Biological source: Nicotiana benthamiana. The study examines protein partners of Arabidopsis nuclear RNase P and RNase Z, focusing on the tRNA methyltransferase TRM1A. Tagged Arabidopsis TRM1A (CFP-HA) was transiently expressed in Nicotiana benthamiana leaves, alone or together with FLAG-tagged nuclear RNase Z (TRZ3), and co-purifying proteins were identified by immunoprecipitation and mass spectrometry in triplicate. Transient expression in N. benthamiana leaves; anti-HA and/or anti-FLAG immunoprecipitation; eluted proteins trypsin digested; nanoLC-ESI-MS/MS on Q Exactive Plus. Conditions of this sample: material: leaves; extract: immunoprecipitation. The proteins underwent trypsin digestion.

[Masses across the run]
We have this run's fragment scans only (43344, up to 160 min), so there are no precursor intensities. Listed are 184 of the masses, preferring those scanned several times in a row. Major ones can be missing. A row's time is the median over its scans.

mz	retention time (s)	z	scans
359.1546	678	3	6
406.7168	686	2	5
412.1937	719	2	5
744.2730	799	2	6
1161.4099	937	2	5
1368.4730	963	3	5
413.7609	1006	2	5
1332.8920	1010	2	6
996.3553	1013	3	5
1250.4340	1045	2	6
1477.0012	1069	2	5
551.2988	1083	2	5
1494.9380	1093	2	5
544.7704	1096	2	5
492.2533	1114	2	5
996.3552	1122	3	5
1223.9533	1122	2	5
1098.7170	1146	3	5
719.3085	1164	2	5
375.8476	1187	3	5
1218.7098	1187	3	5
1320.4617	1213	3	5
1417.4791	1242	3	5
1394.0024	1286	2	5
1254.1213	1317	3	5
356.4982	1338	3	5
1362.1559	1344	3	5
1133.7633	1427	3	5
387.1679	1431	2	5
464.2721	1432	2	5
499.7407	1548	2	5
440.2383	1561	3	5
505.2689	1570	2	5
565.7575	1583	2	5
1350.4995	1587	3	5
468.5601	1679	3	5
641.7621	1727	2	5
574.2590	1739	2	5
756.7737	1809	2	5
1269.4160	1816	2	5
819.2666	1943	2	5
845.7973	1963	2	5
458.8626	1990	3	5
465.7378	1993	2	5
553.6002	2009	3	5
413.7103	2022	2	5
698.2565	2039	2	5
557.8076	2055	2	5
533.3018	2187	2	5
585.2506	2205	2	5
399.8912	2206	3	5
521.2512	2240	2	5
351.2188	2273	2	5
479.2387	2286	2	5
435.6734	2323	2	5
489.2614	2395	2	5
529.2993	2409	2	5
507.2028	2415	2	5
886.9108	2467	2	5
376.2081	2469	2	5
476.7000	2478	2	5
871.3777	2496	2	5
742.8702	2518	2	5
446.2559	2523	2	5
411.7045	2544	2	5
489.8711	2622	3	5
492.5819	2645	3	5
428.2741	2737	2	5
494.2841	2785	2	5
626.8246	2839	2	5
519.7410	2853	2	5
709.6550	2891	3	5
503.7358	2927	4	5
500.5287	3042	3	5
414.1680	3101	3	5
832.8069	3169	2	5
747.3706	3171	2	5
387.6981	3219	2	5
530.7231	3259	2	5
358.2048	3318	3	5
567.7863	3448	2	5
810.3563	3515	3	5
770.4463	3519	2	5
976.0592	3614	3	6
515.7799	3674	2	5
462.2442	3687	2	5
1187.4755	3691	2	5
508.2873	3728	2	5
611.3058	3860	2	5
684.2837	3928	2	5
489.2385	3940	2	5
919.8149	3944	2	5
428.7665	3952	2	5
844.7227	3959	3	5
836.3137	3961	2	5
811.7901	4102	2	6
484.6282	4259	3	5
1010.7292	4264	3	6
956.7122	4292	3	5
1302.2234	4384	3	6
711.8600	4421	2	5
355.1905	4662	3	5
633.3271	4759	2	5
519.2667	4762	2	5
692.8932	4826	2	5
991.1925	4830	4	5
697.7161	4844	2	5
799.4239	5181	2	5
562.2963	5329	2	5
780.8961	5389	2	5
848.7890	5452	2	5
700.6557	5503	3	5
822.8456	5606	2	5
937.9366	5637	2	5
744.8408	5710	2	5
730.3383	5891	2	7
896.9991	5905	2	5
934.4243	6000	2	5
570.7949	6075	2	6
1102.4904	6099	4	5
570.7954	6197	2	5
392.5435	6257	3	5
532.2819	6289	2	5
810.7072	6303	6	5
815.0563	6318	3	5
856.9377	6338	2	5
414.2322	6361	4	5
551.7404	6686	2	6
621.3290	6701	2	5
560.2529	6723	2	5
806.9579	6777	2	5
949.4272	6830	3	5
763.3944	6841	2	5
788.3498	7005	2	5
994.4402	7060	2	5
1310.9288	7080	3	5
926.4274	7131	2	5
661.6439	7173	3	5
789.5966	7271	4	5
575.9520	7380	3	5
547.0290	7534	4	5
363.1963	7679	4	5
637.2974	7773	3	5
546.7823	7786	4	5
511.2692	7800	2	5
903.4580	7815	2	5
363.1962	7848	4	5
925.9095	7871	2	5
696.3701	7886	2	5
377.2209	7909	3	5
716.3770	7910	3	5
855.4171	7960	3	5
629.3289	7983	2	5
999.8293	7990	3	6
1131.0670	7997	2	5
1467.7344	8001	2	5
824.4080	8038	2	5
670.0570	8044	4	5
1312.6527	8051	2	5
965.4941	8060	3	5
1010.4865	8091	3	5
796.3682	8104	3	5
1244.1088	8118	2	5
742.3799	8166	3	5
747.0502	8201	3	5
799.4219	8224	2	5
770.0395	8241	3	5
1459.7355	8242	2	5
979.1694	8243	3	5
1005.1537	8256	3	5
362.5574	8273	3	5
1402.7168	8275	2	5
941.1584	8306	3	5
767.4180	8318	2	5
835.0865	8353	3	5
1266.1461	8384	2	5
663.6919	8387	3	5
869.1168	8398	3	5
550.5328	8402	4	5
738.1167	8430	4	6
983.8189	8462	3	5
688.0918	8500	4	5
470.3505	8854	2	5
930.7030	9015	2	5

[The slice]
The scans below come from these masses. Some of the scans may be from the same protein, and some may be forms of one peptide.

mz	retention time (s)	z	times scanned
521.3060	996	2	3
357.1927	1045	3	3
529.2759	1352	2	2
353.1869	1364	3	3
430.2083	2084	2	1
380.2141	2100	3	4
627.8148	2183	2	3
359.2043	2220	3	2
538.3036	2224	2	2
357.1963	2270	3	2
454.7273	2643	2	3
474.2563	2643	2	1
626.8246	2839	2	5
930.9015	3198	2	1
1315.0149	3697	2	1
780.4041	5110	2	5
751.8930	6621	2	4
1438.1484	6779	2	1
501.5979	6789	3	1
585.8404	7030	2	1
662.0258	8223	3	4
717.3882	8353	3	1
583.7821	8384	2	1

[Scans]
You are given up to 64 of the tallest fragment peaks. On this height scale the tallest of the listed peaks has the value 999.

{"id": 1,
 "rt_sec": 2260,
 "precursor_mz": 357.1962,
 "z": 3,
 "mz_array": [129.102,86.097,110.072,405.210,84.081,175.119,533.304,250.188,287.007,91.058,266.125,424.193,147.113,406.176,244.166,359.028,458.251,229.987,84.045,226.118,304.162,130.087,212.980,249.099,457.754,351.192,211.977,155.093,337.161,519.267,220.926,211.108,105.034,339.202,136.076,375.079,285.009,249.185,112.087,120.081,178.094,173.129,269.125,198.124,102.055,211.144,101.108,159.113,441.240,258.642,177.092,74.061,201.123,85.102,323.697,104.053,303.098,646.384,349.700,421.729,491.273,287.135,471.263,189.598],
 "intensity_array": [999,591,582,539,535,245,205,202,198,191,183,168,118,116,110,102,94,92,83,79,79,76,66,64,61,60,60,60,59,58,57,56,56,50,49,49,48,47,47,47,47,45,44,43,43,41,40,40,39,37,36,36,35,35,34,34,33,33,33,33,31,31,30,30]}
ID: HQASLKTER [high]
Peaks accounted for: 86.097 is imm. L/I | 110.072 is imm. H | 405.210 is y3 | 84.081 is imm. K-NH3 | 175.119 is y1 | 533.304 is y4 | 266.125 is b2 | 424.193 is b4 | 458.251 is y8-NH3++ | 84.045 is imm. E-H2O | 304.162 is y2 | 249.099 is b2-NH3 | 457.754 is y8-H2O++ | 351.192 is precursor-H2O+++ | 337.161 is b3 | 519.267 is b5-H2O | 112.087 is imm. R-NH3 | 173.129 is internal SL-CO | 102.055 is imm. E | 101.108 is imm. K | 258.642 is y4-NH3++ | 74.061 is imm. T | 201.123 is internal SL | 323.697 is y5++ | 646.384 is y5 | 287.135 is y2-NH3

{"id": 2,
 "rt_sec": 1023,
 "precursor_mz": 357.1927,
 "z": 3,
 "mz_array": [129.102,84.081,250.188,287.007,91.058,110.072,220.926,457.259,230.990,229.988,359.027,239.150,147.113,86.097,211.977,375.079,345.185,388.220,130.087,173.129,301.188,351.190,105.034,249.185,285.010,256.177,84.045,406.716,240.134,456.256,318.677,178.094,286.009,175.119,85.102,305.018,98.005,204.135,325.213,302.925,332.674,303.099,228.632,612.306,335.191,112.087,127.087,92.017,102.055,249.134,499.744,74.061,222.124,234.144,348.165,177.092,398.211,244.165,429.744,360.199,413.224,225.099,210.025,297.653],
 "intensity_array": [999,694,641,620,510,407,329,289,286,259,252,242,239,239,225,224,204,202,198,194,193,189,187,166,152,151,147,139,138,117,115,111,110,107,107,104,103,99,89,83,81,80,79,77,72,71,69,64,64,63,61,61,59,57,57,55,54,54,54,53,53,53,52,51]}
ID: EKSLSHSPGK [high]
Peaks accounted for: 129.102 is y1-H2O | 84.081 is imm. K-NH3 | 110.072 is imm. H | 147.113 is y1 | 86.097 is imm. L/I | 388.220 is y4 | 130.087 is y1-NH3 | 301.188 is y3 | 351.190 is precursor-H2O+++ | 84.045 is imm. E-H2O | 406.716 is y8++ | 240.134 is b2-H2O | 204.135 is y2 | 332.674 is b6-H2O++ | 612.306 is y6 | 102.055 is a1 | 74.061 is y1++ | 297.653 is y6-H2O++

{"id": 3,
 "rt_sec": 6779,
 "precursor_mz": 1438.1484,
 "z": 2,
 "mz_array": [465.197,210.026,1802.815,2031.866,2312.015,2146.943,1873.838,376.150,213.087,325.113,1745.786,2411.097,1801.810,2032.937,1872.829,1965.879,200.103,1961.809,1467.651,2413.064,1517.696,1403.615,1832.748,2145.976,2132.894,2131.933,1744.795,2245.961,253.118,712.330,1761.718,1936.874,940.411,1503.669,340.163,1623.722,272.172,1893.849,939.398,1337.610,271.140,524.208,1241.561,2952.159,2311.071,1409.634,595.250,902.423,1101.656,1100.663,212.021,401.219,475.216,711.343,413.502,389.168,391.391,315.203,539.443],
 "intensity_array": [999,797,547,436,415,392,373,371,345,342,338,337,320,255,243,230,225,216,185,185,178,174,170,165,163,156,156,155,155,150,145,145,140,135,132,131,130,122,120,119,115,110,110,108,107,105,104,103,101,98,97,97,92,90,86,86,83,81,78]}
ID: no confident match

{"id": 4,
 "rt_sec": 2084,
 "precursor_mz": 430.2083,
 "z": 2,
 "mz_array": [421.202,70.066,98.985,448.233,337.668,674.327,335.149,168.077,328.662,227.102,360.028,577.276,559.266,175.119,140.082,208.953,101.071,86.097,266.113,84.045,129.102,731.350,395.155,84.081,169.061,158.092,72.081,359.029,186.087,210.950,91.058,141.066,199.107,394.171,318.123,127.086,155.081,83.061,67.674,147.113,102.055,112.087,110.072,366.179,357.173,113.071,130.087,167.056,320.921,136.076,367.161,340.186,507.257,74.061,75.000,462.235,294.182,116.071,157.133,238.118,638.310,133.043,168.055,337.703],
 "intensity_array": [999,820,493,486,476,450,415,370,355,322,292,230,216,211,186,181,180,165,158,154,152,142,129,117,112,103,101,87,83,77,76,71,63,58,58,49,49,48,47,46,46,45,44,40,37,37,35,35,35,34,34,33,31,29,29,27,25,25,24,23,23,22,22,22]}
ID: QGPELC[Carbamidomethyl]R [high]
From: FRIGIDA-like protein (LOC104241421, A0A1U7Y5Z1, Nicotiana sylvestris)
Peaks accounted for: 421.202 is precursor-H2O++ | 70.066 is imm. P | 448.233 is y3 | 337.668 is y5++ | 674.327 is y5 | 335.149 is y2 | 168.077 is b2-H2O | 328.662 is y5-H2O++ | 227.102 is internal PE | 577.276 is y4 | 559.266 is y4-H2O | 175.119 is y1 | 101.071 is a1 | 86.097 is imm. L/I | 266.113 is b3-NH3 | 84.045 is imm. E-H2O | 731.350 is y6 | 395.155 is b4-NH3 | 169.061 is b2-NH3 | 158.092 is a2 | 186.087 is b2 | 199.107 is internal PE-CO | 394.171 is b4-H2O | 318.123 is y2-NH3 | 127.086 is internal GP-CO | 155.081 is internal GP | 102.055 is imm. E | 112.087 is imm. R-NH3 | 366.179 is y6++ | 357.173 is y6-H2O++ | 340.186 is internal PEL | 507.257 is b5-H2O | 133.043 is imm. C(cam)

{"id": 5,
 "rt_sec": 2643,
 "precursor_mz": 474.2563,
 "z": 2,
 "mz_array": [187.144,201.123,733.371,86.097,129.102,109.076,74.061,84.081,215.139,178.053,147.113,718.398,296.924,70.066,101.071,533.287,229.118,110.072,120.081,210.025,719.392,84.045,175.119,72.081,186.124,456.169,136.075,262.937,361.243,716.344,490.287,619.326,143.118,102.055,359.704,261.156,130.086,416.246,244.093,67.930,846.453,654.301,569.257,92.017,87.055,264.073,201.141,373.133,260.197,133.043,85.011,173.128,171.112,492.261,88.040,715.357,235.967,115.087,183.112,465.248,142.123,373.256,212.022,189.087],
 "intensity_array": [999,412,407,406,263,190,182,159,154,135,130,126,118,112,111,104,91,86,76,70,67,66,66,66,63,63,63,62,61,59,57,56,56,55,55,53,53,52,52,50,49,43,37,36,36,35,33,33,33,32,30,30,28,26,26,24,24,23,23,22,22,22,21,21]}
ID: TLNEETIK [high]
From: La protein 1 (LOC104231377, A0A1U7WRV8, Nicotiana sylvestris)
Peaks accounted for: 187.144 is a2 | 733.371 is y6 | 86.097 is imm. L/I | 129.102 is y1-H2O | 74.061 is a1 | 84.081 is imm. K-NH3 | 215.139 is b2 | 147.113 is y1 | 84.045 is imm. E-H2O | 361.243 is y3 | 716.344 is y6-NH3 | 490.287 is y4 | 619.326 is y5 | 102.055 is imm. E | 130.086 is y1-NH3 | 244.093 is internal NE | 846.453 is y7 | 569.257 is b5-H2O | 87.055 is imm. N | 373.133 is internal NEE | 260.197 is y2 | 715.357 is y6-H2O | 465.248 is precursor-H2O++

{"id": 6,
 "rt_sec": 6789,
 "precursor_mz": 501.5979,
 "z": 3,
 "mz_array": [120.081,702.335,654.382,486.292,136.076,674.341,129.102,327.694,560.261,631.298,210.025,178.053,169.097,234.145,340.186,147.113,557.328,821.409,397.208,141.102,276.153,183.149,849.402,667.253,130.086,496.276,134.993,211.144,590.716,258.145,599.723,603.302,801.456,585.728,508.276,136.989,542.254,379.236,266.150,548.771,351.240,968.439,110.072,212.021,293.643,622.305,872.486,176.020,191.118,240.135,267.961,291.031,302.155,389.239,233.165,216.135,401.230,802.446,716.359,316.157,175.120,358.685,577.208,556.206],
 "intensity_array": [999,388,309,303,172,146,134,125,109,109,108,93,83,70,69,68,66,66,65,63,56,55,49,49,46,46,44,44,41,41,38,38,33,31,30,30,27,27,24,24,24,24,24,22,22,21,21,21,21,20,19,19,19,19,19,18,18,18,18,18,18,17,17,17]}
ID: CRVNSAAFPAPIEK [high]
Peaks accounted for: 120.081 is imm. F | 702.335 is b7 | 654.382 is y6 | 486.292 is y4 | 674.341 is a7 | 129.102 is y1-H2O | 327.694 is y6++ | 560.261 is b5 | 631.298 is b6 | 169.097 is internal PA | 340.186 is internal PIE | 147.113 is y1 | 557.328 is y5 | 821.409 is a8 | 141.102 is internal PA-CO | 276.153 is y2 | 183.149 is internal PI-CO | 849.402 is b8 | 130.086 is y1-NH3 | 211.144 is internal PI | 258.145 is y2-H2O | 603.302 is a6 | 801.456 is y7 | 508.276 is internal PAPIE | 542.254 is b5-H2O | 379.236 is internal PAPI | 266.150 is internal PAP | 548.771 is b11-H2O++ | 872.486 is y8 | 389.239 is y3 | 401.230 is y7++

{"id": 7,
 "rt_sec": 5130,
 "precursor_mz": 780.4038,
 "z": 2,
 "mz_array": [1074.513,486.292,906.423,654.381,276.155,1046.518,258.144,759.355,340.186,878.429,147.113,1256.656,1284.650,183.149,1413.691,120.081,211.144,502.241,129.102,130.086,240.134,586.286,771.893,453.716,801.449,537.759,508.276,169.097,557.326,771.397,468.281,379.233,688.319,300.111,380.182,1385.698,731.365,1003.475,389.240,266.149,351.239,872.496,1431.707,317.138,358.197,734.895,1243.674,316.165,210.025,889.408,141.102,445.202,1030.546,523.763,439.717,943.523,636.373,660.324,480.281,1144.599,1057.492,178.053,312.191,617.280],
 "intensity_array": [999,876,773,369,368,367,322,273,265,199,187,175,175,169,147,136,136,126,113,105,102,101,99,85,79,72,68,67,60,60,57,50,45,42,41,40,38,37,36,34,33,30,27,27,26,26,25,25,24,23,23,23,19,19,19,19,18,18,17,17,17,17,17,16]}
Compared with scan 6, the neutral mass is about 57.02 Da heavier. The peaks in common include scan 6's y1, y2, y3, y4, y5, y6 and y7. Shifted by that mass: scan 6's b5 to 617.280, b6 to 688.319, b7 to 759.355, b8 to 906.423.
ID: C[Carbamidomethyl]RVNSAAFPAPIEK [high]
Peaks accounted for: 1074.513 is b10 | 486.292 is y4 | 906.423 is b8 | 654.381 is y6 | 276.155 is y2 | 1046.518 is a10 | 258.144 is y2-H2O | 759.355 is b7 | 340.186 is internal PIE | 878.429 is a8 | 147.113 is y1 | 1256.656 is a12 | 1284.650 is b12 | 183.149 is internal PI-CO | 1413.691 is b13 | 120.081 is imm. F | 211.144 is internal PI | 502.241 is b9++ | 129.102 is y1-H2O | 130.086 is y1-NH3 | 586.286 is b11++ | 771.893 is precursor-NH3++ | 453.716 is b8++ | 801.449 is y7 | 537.759 is b10++ | 508.276 is internal PAPIE | 169.097 is internal PA | 557.326 is y5 | 771.397 is precursor-H2O++ | 468.281 is y4-H2O | 379.233 is internal PAPI | 688.319 is b6 | 300.111 is b2-NH3 | 380.182 is b7++ | 1385.698 is a13 | 731.365 is a7 | 1003.475 is b9 | 389.240 is y3 | 266.149 is internal PAP | 317.138 is b2 | 1243.674 is y12 | 316.165 is internal AFP | 141.102 is internal PA-CO | 445.202 is b8-NH3++ | 1030.546 is y10 | 943.523 is y9 | 636.373 is y6-H2O | 660.324 is a6 | 1144.599 is y11 | 1057.492 is b10-NH3 | 617.280 is b5

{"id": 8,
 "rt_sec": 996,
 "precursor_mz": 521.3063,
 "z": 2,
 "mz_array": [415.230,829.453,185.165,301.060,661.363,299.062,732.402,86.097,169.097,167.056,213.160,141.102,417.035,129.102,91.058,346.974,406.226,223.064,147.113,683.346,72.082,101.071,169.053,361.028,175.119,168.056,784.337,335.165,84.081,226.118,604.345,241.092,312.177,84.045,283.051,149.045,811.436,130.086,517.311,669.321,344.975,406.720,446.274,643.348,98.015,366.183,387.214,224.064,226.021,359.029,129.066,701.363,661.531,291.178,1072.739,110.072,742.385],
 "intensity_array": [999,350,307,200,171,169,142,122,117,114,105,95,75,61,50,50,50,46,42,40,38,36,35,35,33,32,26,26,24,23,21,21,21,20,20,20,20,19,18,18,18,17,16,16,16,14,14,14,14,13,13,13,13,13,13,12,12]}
ID: VIPAGSAGGGKK [high]
From: 40S ribosomal protein S11 (LOC104216457, A0A1U7VEL4, Nicotiana sylvestris)
Peaks accounted for: 415.230 is y10++ | 829.453 is y10 | 185.165 is a2 | 661.363 is y8 | 732.402 is y9 | 86.097 is imm. L/I | 169.097 is internal PA | 213.160 is b2 | 141.102 is internal PA-CO | 129.102 is y1-H2O | 406.226 is y10-H2O++ | 147.113 is y1 | 72.082 is imm. V | 101.071 is internal AG-CO | 84.081 is imm. K-NH3 | 226.118 is internal PAG | 604.345 is y7 | 811.436 is y10-H2O | 130.086 is y1-NH3 | 517.311 is y6 | 406.720 is y10-NH3++ | 446.274 is y5 | 643.348 is y8-H2O | 129.066 is internal AG

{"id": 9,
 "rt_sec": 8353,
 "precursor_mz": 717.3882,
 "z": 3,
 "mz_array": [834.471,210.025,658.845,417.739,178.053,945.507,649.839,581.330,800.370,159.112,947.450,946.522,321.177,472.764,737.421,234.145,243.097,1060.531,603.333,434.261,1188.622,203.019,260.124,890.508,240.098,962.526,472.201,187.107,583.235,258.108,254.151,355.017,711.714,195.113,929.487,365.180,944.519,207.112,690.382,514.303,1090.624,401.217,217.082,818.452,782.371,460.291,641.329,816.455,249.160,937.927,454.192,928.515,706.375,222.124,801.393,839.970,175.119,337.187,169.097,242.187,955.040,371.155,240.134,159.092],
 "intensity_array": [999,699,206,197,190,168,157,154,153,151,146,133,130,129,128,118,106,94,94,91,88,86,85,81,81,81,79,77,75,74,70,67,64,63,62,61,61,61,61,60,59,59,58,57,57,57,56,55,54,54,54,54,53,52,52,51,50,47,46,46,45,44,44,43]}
ID: [Acetyl]-AEQTEKAFLKQPGVFLSSK [high]
From: 40S ribosomal protein S11 (LOC104216457, A0A1U7VEL4, Nicotiana sylvestris)
Peaks accounted for: 834.471 is y8 | 658.845 is b11++ | 417.739 is y8++ | 945.507 is y9-NH3 | 649.839 is b11-H2O++ | 581.330 is y5 | 800.370 is b7 | 947.450 is b8 | 321.177 is y3 | 472.764 is y9-H2O++ | 737.421 is y7 | 234.145 is y2 | 243.097 is b2 | 1060.531 is b9 | 434.261 is y4 | 1188.622 is b10 | 890.508 is y16++ | 240.098 is internal EQ-H2O | 962.526 is y9 | 472.201 is b4 | 583.235 is b5-H2O | 258.108 is internal EQ | 254.151 is internal PGV | 711.714 is precursor-NH3+++ | 944.519 is y9-H2O | 514.303 is internal PGVFL | 1090.624 is y10 | 401.217 is internal PGVF | 782.371 is b7-H2O | 460.291 is internal KAFL | 816.455 is y8-H2O | 454.192 is b4-H2O | 839.970 is y15++ | 242.187 is internal LK | 371.155 is b3

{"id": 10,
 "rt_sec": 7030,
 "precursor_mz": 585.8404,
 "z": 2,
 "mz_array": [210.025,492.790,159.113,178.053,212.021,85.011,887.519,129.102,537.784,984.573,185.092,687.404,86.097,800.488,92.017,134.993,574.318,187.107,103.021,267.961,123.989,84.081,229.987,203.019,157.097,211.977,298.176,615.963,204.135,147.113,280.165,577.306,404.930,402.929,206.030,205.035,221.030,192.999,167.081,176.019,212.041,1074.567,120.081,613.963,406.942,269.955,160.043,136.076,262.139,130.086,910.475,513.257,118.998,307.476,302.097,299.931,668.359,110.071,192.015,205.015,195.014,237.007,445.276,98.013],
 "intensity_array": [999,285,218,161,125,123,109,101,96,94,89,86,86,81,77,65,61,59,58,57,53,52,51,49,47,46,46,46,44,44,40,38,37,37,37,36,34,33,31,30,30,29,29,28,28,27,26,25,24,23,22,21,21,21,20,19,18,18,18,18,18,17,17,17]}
ID: SVPSLIEQLGK [high]
From: a variant or close relative of FRIGIDA-like protein (LOC104241421, A0A1U7Y5Z1, Nicotiana sylvestris)
Peaks accounted for: 492.790 is y9++ | 159.113 is a2 | 887.519 is y8 | 129.102 is y1-H2O | 984.573 is y9 | 687.404 is y6 | 86.097 is imm. L/I | 800.488 is y7 | 574.318 is y5 | 187.107 is b2 | 84.081 is imm. K-NH3 | 298.176 is internal PSL | 204.135 is y2 | 147.113 is y1 | 280.165 is internal PSL-H2O | 130.086 is y1-NH3 | 668.359 is internal PSLIEQ | 445.276 is y4

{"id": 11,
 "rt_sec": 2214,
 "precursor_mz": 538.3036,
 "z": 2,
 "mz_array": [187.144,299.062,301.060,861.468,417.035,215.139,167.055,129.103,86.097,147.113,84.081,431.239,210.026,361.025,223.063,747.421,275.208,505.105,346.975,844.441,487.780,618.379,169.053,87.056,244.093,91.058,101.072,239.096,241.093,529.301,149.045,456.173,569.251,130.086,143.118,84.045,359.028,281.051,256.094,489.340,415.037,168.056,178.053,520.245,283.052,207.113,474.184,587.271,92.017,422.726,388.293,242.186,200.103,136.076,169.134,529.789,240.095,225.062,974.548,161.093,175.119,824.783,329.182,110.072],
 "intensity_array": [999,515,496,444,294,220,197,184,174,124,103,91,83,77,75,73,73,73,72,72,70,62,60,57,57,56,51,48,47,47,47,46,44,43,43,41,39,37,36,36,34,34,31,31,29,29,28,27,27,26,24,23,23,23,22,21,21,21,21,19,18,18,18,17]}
Compared with scan 5, the neutral mass is about 128.09 Da heavier. Shared peaks include that scan's b2 and y1. Shifted by that mass: that scan's y2 to 388.293 (y3 here), y3 to 489.340 (y4 here), y4 to 618.379 (y5 here), y5 to 747.421 (y6 here), y6 to 861.468 (y7 here).
ID: TLNEETIKK [high]
From: La protein 1 (LOC104231377, A0A1U7WRV8, Nicotiana sylvestris)
Peaks accounted for: 187.144 is a2 | 861.468 is y7 | 215.139 is b2 | 129.103 is y1-H2O | 86.097 is imm. L/I | 147.113 is y1 | 84.081 is imm. K-NH3 | 431.239 is y7++ | 747.421 is y6 | 275.208 is y2 | 844.441 is y7-NH3 | 487.780 is y8++ | 618.379 is y5 | 87.056 is imm. N | 244.093 is internal NE | 529.301 is precursor-H2O++ | 130.086 is y1-NH3 | 84.045 is imm. E-H2O | 489.340 is y4 | 474.184 is internal NEET | 587.271 is b5 | 422.726 is y7-NH3++ | 388.293 is y3 | 242.186 is internal IK | 529.789 is precursor-NH3++ | 974.548 is y8 | 329.182 is b3

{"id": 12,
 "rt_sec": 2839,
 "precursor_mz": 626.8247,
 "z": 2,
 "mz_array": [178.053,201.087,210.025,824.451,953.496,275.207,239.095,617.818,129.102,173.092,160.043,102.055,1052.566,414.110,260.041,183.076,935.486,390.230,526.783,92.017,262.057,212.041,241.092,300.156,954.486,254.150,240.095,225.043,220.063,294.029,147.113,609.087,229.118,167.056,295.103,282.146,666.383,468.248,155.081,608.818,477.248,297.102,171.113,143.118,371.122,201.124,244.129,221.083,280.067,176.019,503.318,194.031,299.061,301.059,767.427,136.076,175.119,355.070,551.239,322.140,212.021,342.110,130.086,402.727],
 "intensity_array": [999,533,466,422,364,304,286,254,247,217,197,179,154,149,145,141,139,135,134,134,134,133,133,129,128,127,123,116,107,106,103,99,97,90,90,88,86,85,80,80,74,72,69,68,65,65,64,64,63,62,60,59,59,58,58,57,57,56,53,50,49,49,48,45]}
ID: EAVEGTYIDKK [high]
From: 40S ribosomal protein S11 (LOC104216457, A0A1U7VEL4, Nicotiana sylvestris)
Peaks accounted for: 201.087 is b2 | 824.451 is y7 | 953.496 is y8 | 275.207 is y2 | 617.818 is precursor-H2O++ | 129.102 is y1-H2O | 173.092 is a2 | 102.055 is a1 | 1052.566 is y9 | 183.076 is b2-H2O | 935.486 is y8-H2O | 390.230 is y3 | 526.783 is y9++ | 300.156 is b3 | 147.113 is y1 | 229.118 is internal VE | 282.146 is b3-H2O | 666.383 is y5 | 468.248 is y8-H2O++ | 477.248 is y8++ | 171.113 is internal AV | 143.118 is internal AV-CO | 201.124 is internal VE-CO | 244.129 is internal DK | 503.318 is y4 | 767.427 is y6 | 136.076 is imm. Y | 322.140 is internal GTY | 130.086 is y1-NH3

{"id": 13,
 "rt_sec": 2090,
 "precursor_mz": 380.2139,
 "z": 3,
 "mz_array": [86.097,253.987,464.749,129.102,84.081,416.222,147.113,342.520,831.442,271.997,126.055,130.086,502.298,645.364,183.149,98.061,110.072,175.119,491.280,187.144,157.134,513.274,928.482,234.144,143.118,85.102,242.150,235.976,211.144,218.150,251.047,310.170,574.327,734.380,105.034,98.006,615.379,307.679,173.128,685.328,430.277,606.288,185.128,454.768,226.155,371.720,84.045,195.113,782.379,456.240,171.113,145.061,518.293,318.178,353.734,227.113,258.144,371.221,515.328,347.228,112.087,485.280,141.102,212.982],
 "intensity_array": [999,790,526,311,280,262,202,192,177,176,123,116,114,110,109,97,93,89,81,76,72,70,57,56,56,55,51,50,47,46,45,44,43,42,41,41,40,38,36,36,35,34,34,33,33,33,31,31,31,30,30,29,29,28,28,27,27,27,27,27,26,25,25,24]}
ID: IPPPKEQMAK [high]
Peaks accounted for: 86.097 is imm. L/I | 464.749 is y8++ | 129.102 is y1-H2O | 84.081 is imm. K-NH3 | 416.222 is y7++ | 147.113 is y1 | 342.520 is y9+++ | 831.442 is y7 | 130.086 is y1-NH3 | 645.364 is b6-NH3 | 183.149 is a2 | 513.274 is y9++ | 928.482 is y8 | 211.144 is b2 | 218.150 is y2 | 310.170 is y8+++ | 734.380 is y6 | 685.328 is internal PKEQMA | 606.288 is y5 | 226.155 is internal PK | 84.045 is imm. E-H2O | 195.113 is internal PP | 456.240 is y8-NH3++ | 258.144 is internal KE | 515.328 is b5-H2O

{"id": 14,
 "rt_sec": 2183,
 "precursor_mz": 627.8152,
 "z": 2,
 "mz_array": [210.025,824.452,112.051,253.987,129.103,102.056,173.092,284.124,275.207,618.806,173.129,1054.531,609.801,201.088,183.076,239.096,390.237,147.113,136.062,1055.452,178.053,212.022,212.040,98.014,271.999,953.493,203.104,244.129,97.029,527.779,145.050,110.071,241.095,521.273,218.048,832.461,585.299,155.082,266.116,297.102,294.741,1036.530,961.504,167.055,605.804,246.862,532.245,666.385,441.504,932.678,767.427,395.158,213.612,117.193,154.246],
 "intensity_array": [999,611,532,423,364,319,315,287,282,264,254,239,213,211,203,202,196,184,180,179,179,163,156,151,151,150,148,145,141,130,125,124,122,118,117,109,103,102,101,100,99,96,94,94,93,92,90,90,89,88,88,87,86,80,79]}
ID: EATEGTYIDKK [high]
From: a variant or close relative of 40S ribosomal protein S11 (LOC104216457, A0A1U7VEL4, Nicotiana sylvestris)
Peaks accounted for: 824.452 is y7 | 129.103 is y1-H2O | 102.056 is a1 | 173.092 is a2 | 284.124 is b3-H2O | 275.207 is y2 | 618.806 is precursor-H2O++ | 1054.531 is y9 | 201.088 is b2 | 183.076 is b2-H2O | 390.237 is y3 | 147.113 is y1 | 953.493 is y8 | 527.779 is y9++ | 1036.530 is y9-H2O | 666.385 is y5 | 767.427 is y6

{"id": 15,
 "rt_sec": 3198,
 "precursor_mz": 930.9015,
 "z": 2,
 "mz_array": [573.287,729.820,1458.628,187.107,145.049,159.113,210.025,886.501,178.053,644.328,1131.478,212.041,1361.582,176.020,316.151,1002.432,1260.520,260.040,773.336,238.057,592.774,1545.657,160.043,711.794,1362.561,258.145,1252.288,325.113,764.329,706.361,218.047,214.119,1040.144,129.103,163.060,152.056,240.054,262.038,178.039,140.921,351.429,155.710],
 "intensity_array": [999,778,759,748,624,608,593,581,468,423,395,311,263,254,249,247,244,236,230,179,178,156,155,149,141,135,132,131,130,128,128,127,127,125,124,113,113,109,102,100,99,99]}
ID: SVESPTEEDDQAPAEEK [high]
From: La protein 1 (LOC104231377, A0A1U7WRV8, Nicotiana sylvestris)
Peaks accounted for: 573.287 is y5 | 729.820 is y13++ | 1458.628 is y13 | 187.107 is b2 | 159.113 is a2 | 644.328 is y6 | 1131.478 is y10 | 1361.582 is y12 | 316.151 is b3 | 1002.432 is y9 | 1260.520 is y11 | 773.336 is y14++ | 1545.657 is y14 | 258.145 is y2-H2O | 764.329 is y14-H2O++ | 129.103 is y1-H2O

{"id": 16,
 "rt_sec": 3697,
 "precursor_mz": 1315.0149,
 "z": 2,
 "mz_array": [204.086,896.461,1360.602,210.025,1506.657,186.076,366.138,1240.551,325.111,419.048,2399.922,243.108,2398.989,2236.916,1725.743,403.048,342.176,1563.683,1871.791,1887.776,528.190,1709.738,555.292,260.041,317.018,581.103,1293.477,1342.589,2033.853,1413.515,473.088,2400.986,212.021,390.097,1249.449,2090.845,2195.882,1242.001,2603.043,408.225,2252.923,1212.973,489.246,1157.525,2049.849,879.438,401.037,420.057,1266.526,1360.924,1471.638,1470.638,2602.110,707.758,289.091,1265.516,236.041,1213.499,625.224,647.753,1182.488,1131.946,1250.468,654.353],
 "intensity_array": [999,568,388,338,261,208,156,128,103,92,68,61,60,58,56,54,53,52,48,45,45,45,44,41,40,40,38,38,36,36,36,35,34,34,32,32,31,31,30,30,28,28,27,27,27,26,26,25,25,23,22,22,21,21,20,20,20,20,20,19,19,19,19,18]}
ID: unidentified

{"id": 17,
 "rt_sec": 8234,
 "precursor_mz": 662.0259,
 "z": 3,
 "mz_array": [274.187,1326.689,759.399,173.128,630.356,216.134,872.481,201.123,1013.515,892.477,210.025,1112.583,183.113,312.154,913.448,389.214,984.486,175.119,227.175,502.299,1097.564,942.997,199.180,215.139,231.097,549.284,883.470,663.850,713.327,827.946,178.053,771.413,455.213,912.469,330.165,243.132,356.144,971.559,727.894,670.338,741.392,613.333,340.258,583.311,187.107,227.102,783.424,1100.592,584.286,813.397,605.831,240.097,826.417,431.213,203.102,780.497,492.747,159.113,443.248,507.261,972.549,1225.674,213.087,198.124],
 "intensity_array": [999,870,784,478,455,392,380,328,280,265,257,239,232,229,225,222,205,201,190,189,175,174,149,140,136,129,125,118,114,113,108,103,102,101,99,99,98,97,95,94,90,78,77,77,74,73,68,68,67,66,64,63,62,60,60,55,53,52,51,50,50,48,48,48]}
ID: VTELSKPEEVIEQIDVR [high]
From: La protein 1 (LOC104231377, A0A1U7WRV8, Nicotiana sylvestris)
Peaks accounted for: 274.187 is y2 | 1326.689 is y11 | 759.399 is y6 | 173.128 is a2 | 630.356 is y5 | 216.134 is internal SK | 872.481 is y7 | 201.123 is b2 | 1013.515 is b9 | 892.477 is y15++ | 1112.583 is b10 | 183.113 is b2-H2O | 312.154 is b3-H2O | 389.214 is y3 | 175.119 is y1 | 502.299 is y4 | 942.997 is y16++ | 215.139 is internal EL-CO | 231.097 is internal TE | 883.470 is y15-H2O++ | 663.850 is y11++ | 827.946 is y14++ | 771.413 is y13++ | 455.213 is internal PEEV | 330.165 is b3 | 243.132 is internal EL | 356.144 is internal PEE | 971.559 is y8 | 727.894 is y12++ | 741.392 is y6-H2O | 613.333 is b11++ | 227.102 is internal PE | 1100.592 is y9 | 431.213 is internal TELS | 203.102 is internal TE-CO | 443.248 is b4 | 507.261 is b9++ | 1225.674 is b11 | 213.087 is internal TE-H2O | 198.124 is internal SK-H2O

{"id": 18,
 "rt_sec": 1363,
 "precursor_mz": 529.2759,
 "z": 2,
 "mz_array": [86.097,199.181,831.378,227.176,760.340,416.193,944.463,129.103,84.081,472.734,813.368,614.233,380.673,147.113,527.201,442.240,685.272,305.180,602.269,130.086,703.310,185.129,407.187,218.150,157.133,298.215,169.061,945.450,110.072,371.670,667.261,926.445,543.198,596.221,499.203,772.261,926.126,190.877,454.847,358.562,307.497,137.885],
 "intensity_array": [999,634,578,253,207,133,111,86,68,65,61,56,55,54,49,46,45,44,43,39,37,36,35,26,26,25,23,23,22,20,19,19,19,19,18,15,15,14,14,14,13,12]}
ID: IIAGTC[Carbamidomethyl]HSAK [low] or ILAGTC[Carbamidomethyl]HSAK [low]
From: 40S ribosomal protein S11 (LOC104216457, A0A1U7VEL4, Nicotiana sylvestris)
Peaks accounted for under the best match: 86.097 is imm. L/I | 199.181 is a2 | 831.378 is y8 | 227.176 is b2 | 760.340 is y7 | 416.193 is y8++ | 944.463 is y9 | 129.103 is y1-H2O | 84.081 is imm. K-NH3 | 472.734 is y9++ | 813.368 is y8-H2O | 380.673 is y7++ | 147.113 is y1 | 442.240 is y4 | 305.180 is y3 | 602.269 is y5 | 130.086 is y1-NH3 | 703.310 is y6 | 185.129 is internal IA | 407.187 is y8-H2O++ | 218.150 is y2 | 157.133 is internal IA-CO | 298.215 is b3 | 110.072 is imm. H | 371.670 is y7-H2O++ | 926.445 is y9-H2O

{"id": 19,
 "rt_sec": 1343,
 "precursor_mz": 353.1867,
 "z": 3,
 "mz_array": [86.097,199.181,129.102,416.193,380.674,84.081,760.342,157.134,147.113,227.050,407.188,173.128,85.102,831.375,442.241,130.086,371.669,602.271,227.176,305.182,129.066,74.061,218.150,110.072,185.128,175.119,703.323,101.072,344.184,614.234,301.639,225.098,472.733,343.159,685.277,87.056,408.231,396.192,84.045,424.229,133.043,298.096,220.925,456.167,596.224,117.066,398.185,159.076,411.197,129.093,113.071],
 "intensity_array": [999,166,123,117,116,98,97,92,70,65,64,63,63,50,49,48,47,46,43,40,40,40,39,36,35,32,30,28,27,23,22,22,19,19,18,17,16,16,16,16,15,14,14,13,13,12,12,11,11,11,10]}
ID: IIAGTC[Carbamidomethyl]HSAK [low] or ILAGTC[Carbamidomethyl]HSAK [low]
From: 40S ribosomal protein S11 (LOC104216457, A0A1U7VEL4, Nicotiana sylvestris)
Peaks accounted for under the best match: 86.097 is imm. L/I | 199.181 is a2 | 129.102 is y1-H2O | 416.193 is y8++ | 380.674 is y7++ | 84.081 is imm. K-NH3 | 760.342 is y7 | 157.134 is internal IA-CO | 147.113 is y1 | 407.188 is y8-H2O++ | 831.375 is y8 | 442.241 is y4 | 130.086 is y1-NH3 | 371.669 is y7-H2O++ | 602.271 is y5 | 227.176 is b2 | 305.182 is y3 | 129.066 is internal AG | 74.061 is y1++ | 218.150 is y2 | 110.072 is imm. H | 185.128 is internal IA | 703.323 is y6 | 101.072 is internal AG-CO | 301.639 is y5++ | 225.098 is internal HS | 472.733 is y9++ | 343.159 is y6-H2O++ | 424.229 is y4-H2O | 133.043 is imm. C(cam) | 298.096 is internal C[Carbamidomethyl]H | 456.167 is internal GTC[Carbamidomethyl]H | 159.076 is internal GT

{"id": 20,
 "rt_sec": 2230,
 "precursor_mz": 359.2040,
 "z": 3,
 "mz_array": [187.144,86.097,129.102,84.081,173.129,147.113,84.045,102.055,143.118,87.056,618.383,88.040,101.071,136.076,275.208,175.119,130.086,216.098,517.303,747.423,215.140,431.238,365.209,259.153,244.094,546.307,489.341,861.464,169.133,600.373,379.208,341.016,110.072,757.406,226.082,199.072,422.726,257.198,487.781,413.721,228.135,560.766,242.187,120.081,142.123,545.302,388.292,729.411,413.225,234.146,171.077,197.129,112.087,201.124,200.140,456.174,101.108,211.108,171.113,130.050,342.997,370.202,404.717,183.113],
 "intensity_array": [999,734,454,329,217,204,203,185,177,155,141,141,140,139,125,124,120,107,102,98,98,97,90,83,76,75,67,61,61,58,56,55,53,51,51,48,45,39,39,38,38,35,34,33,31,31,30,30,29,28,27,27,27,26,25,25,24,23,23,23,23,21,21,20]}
Same neutral mass as scan 11, at another charge and at about the same time. Shared peaks include scan 11's y2, y3, y4, y5, y6, y7, y7++ and y8++.
ID: TLNEETIKK [high]
From: La protein 1 (LOC104231377, A0A1U7WRV8, Nicotiana sylvestris)
Peaks accounted for: 187.144 is a2 | 86.097 is imm. L/I | 129.102 is y1-H2O | 84.081 is imm. K-NH3 | 147.113 is y1 | 84.045 is imm. E-H2O | 102.055 is imm. E | 87.056 is imm. N | 618.383 is y5 | 275.208 is y2 | 130.086 is y1-NH3 | 216.098 is internal NE-CO | 747.423 is y6 | 215.140 is b2 | 431.238 is y7++ | 365.209 is y6-H2O++ | 244.094 is internal NE | 489.341 is y4 | 861.464 is y7 | 600.373 is y5-H2O | 226.082 is internal NE-H2O | 422.726 is y7-NH3++ | 257.198 is y2-H2O | 487.781 is y8++ | 228.135 is internal LN | 242.187 is internal IK | 388.292 is y3 | 729.411 is y6-H2O | 197.129 is b2-H2O | 200.140 is internal LN-CO | 101.108 is imm. K

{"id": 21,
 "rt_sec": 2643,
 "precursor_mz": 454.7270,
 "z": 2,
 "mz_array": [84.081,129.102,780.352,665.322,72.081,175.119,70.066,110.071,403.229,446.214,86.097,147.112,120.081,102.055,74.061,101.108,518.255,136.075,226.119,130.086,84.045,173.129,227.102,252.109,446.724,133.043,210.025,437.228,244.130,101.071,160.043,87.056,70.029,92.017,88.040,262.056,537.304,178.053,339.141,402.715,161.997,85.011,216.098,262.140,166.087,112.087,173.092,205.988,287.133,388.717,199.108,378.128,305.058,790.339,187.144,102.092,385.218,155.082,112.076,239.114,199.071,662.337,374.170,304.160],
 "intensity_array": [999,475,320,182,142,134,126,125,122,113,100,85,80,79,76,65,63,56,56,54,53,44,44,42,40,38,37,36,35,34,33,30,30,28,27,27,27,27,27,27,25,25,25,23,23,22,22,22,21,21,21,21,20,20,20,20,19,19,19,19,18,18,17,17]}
ID: KDFDVER [high]
From: La protein 1 (LOC104231377, A0A1U7WRV8, Nicotiana sylvestris)
Peaks accounted for: 84.081 is imm. K-NH3 | 780.352 is y6 | 665.322 is y5 | 72.081 is imm. V | 175.119 is y1 | 403.229 is y3 | 446.214 is precursor-NH3++ | 120.081 is imm. F | 102.055 is imm. E | 101.108 is a1 | 518.255 is y4 | 226.119 is b2-H2O | 84.045 is imm. E-H2O | 227.102 is b2-NH3 | 244.130 is b2 | 88.040 is imm. D | 112.087 is imm. R-NH3 | 287.133 is y2-NH3 | 378.128 is internal DFD | 385.218 is y3-H2O | 374.170 is b3-NH3 | 304.160 is y2

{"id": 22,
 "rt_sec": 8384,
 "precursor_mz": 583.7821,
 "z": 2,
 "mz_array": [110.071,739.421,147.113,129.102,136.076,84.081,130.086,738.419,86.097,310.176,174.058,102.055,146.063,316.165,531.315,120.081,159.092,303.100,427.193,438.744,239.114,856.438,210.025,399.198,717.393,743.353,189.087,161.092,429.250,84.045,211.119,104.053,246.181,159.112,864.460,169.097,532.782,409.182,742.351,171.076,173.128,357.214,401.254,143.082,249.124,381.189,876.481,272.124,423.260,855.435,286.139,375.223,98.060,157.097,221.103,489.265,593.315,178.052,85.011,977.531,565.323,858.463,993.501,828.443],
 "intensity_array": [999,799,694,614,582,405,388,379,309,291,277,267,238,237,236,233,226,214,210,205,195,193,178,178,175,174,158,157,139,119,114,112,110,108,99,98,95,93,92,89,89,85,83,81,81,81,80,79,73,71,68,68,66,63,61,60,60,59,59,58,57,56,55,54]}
ID: [Acetyl]-MEFWGVEVK [high]
From: Histone deacetylase HDT1-like (LOC104212464, A0A1U7VDX6, Nicotiana sylvestris)
Peaks accounted for: 147.113 is y1 | 129.102 is y1-H2O | 84.081 is imm. K-NH3 | 130.086 is y1-NH3 | 174.058 is b1 | 102.055 is imm. E | 146.063 is a1 | 531.315 is y5 | 120.081 is imm. F | 159.092 is imm. W | 303.100 is b2 | 717.393 is y6 | 84.045 is imm. E-H2O | 104.053 is imm. M | 246.181 is y2 | 864.460 is y7 | 357.214 is y3-H2O | 286.139 is internal GVE | 375.223 is y3 | 993.501 is y8

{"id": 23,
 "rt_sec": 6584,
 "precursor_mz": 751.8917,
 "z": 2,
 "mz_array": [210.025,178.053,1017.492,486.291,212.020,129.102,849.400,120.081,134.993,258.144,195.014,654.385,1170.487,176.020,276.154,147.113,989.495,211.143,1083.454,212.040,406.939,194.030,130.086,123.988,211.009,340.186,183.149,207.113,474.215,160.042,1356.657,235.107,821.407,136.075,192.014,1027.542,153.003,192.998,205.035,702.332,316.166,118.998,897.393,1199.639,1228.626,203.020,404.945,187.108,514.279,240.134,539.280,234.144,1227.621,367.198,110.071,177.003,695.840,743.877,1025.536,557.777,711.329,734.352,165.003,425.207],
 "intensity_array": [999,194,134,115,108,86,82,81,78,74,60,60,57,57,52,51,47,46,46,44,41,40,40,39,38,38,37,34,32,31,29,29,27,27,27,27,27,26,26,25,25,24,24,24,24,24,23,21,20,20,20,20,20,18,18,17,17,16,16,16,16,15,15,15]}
Same neutral mass as scan 6, at another charge, but 3 min earlier. Shared peaks include that scan's b7, b8, y1, y2, y4 and y6.
ID: CRVNSAAFPAPIEK [fairly high]
Peaks accounted for: 1017.492 is b10 | 486.291 is y4 | 129.102 is y1-H2O | 849.400 is b8 | 120.081 is imm. F | 258.144 is y2-H2O | 654.385 is y6 | 276.154 is y2 | 147.113 is y1 | 989.495 is a10 | 130.086 is y1-NH3 | 340.186 is internal PIE | 1356.657 is b13 | 821.407 is a8 | 702.332 is b7 | 316.166 is internal AFP | 1199.639 is a12 | 1228.626 is b12 isotope | 1227.621 is b12 | 557.777 is b11++ | 425.207 is b8++

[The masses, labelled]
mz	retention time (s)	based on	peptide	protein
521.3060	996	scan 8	VIPAGSAGGGKK	40S ribosomal protein S11 (A0A1U7VEL4)
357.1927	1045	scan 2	EKSLSHSPGK	-
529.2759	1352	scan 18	IIAGTC[Carbamidomethyl]HSAK (I or L uncertain)	40S ribosomal protein S11 (A0A1U7VEL4)
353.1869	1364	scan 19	IIAGTC[Carbamidomethyl]HSAK (I or L uncertain)	40S ribosomal protein S11 (A0A1U7VEL4)
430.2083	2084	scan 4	QGPELC[Carbamidomethyl]R	FRIGIDA-like protein (A0A1U7Y5Z1)
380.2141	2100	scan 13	IPPPKEQMAK	-
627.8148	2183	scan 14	EATEGTYIDKK	a variant or close relative of 40S ribosomal protein S11 (A0A1U7VEL4)
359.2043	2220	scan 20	TLNEETIKK	La protein 1 (A0A1U7WRV8)
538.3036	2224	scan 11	TLNEETIKK	La protein 1 (A0A1U7WRV8)
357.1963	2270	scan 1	HQASLKTER	-
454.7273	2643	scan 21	KDFDVER	La protein 1 (A0A1U7WRV8)
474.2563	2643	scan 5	TLNEETIK	La protein 1 (A0A1U7WRV8)
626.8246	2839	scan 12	EAVEGTYIDKK	40S ribosomal protein S11 (A0A1U7VEL4)
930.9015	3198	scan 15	SVESPTEEDDQAPAEEK	La protein 1 (A0A1U7WRV8)
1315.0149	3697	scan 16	no label	-
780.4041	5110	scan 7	C[Carbamidomethyl]RVNSAAFPAPIEK	-
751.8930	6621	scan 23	CRVNSAAFPAPIEK	-
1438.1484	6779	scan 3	no label	-
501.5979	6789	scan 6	CRVNSAAFPAPIEK	-
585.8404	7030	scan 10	SVPSLIEQLGK	a variant or close relative of FRIGIDA-like protein (A0A1U7Y5Z1)
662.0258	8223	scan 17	VTELSKPEEVIEQIDVR	La protein 1 (A0A1U7WRV8)
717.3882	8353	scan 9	[Acetyl]-AEQTEKAFLKQPGVFLSSK	40S ribosomal protein S11 (A0A1U7VEL4)
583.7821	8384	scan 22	[Acetyl]-MEFWGVEVK	Histone deacetylase HDT1-like (A0A1U7VDX6)

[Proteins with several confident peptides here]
- Scans 4 and 10: 2 peptides of FRIGIDA-like protein (LOC104241421, A0A1U7Y5Z1, Nicotiana sylvestris) or of its close relatives.
- Scans 5, 11, 15, 17, 20 and 21: 5 peptides of La protein 1 (LOC104231377, A0A1U7WRV8, Nicotiana sylvestris). These scans cover residues 4-12, 99-115, 191-197 and 312-328 of its 464 residues.
- Scans 8, 9, 12, 14, 18 and 19: 5 peptides of 40S ribosomal protein S11 (LOC104216457, A0A1U7VEL4, Nicotiana sylvestris) or of its close relatives.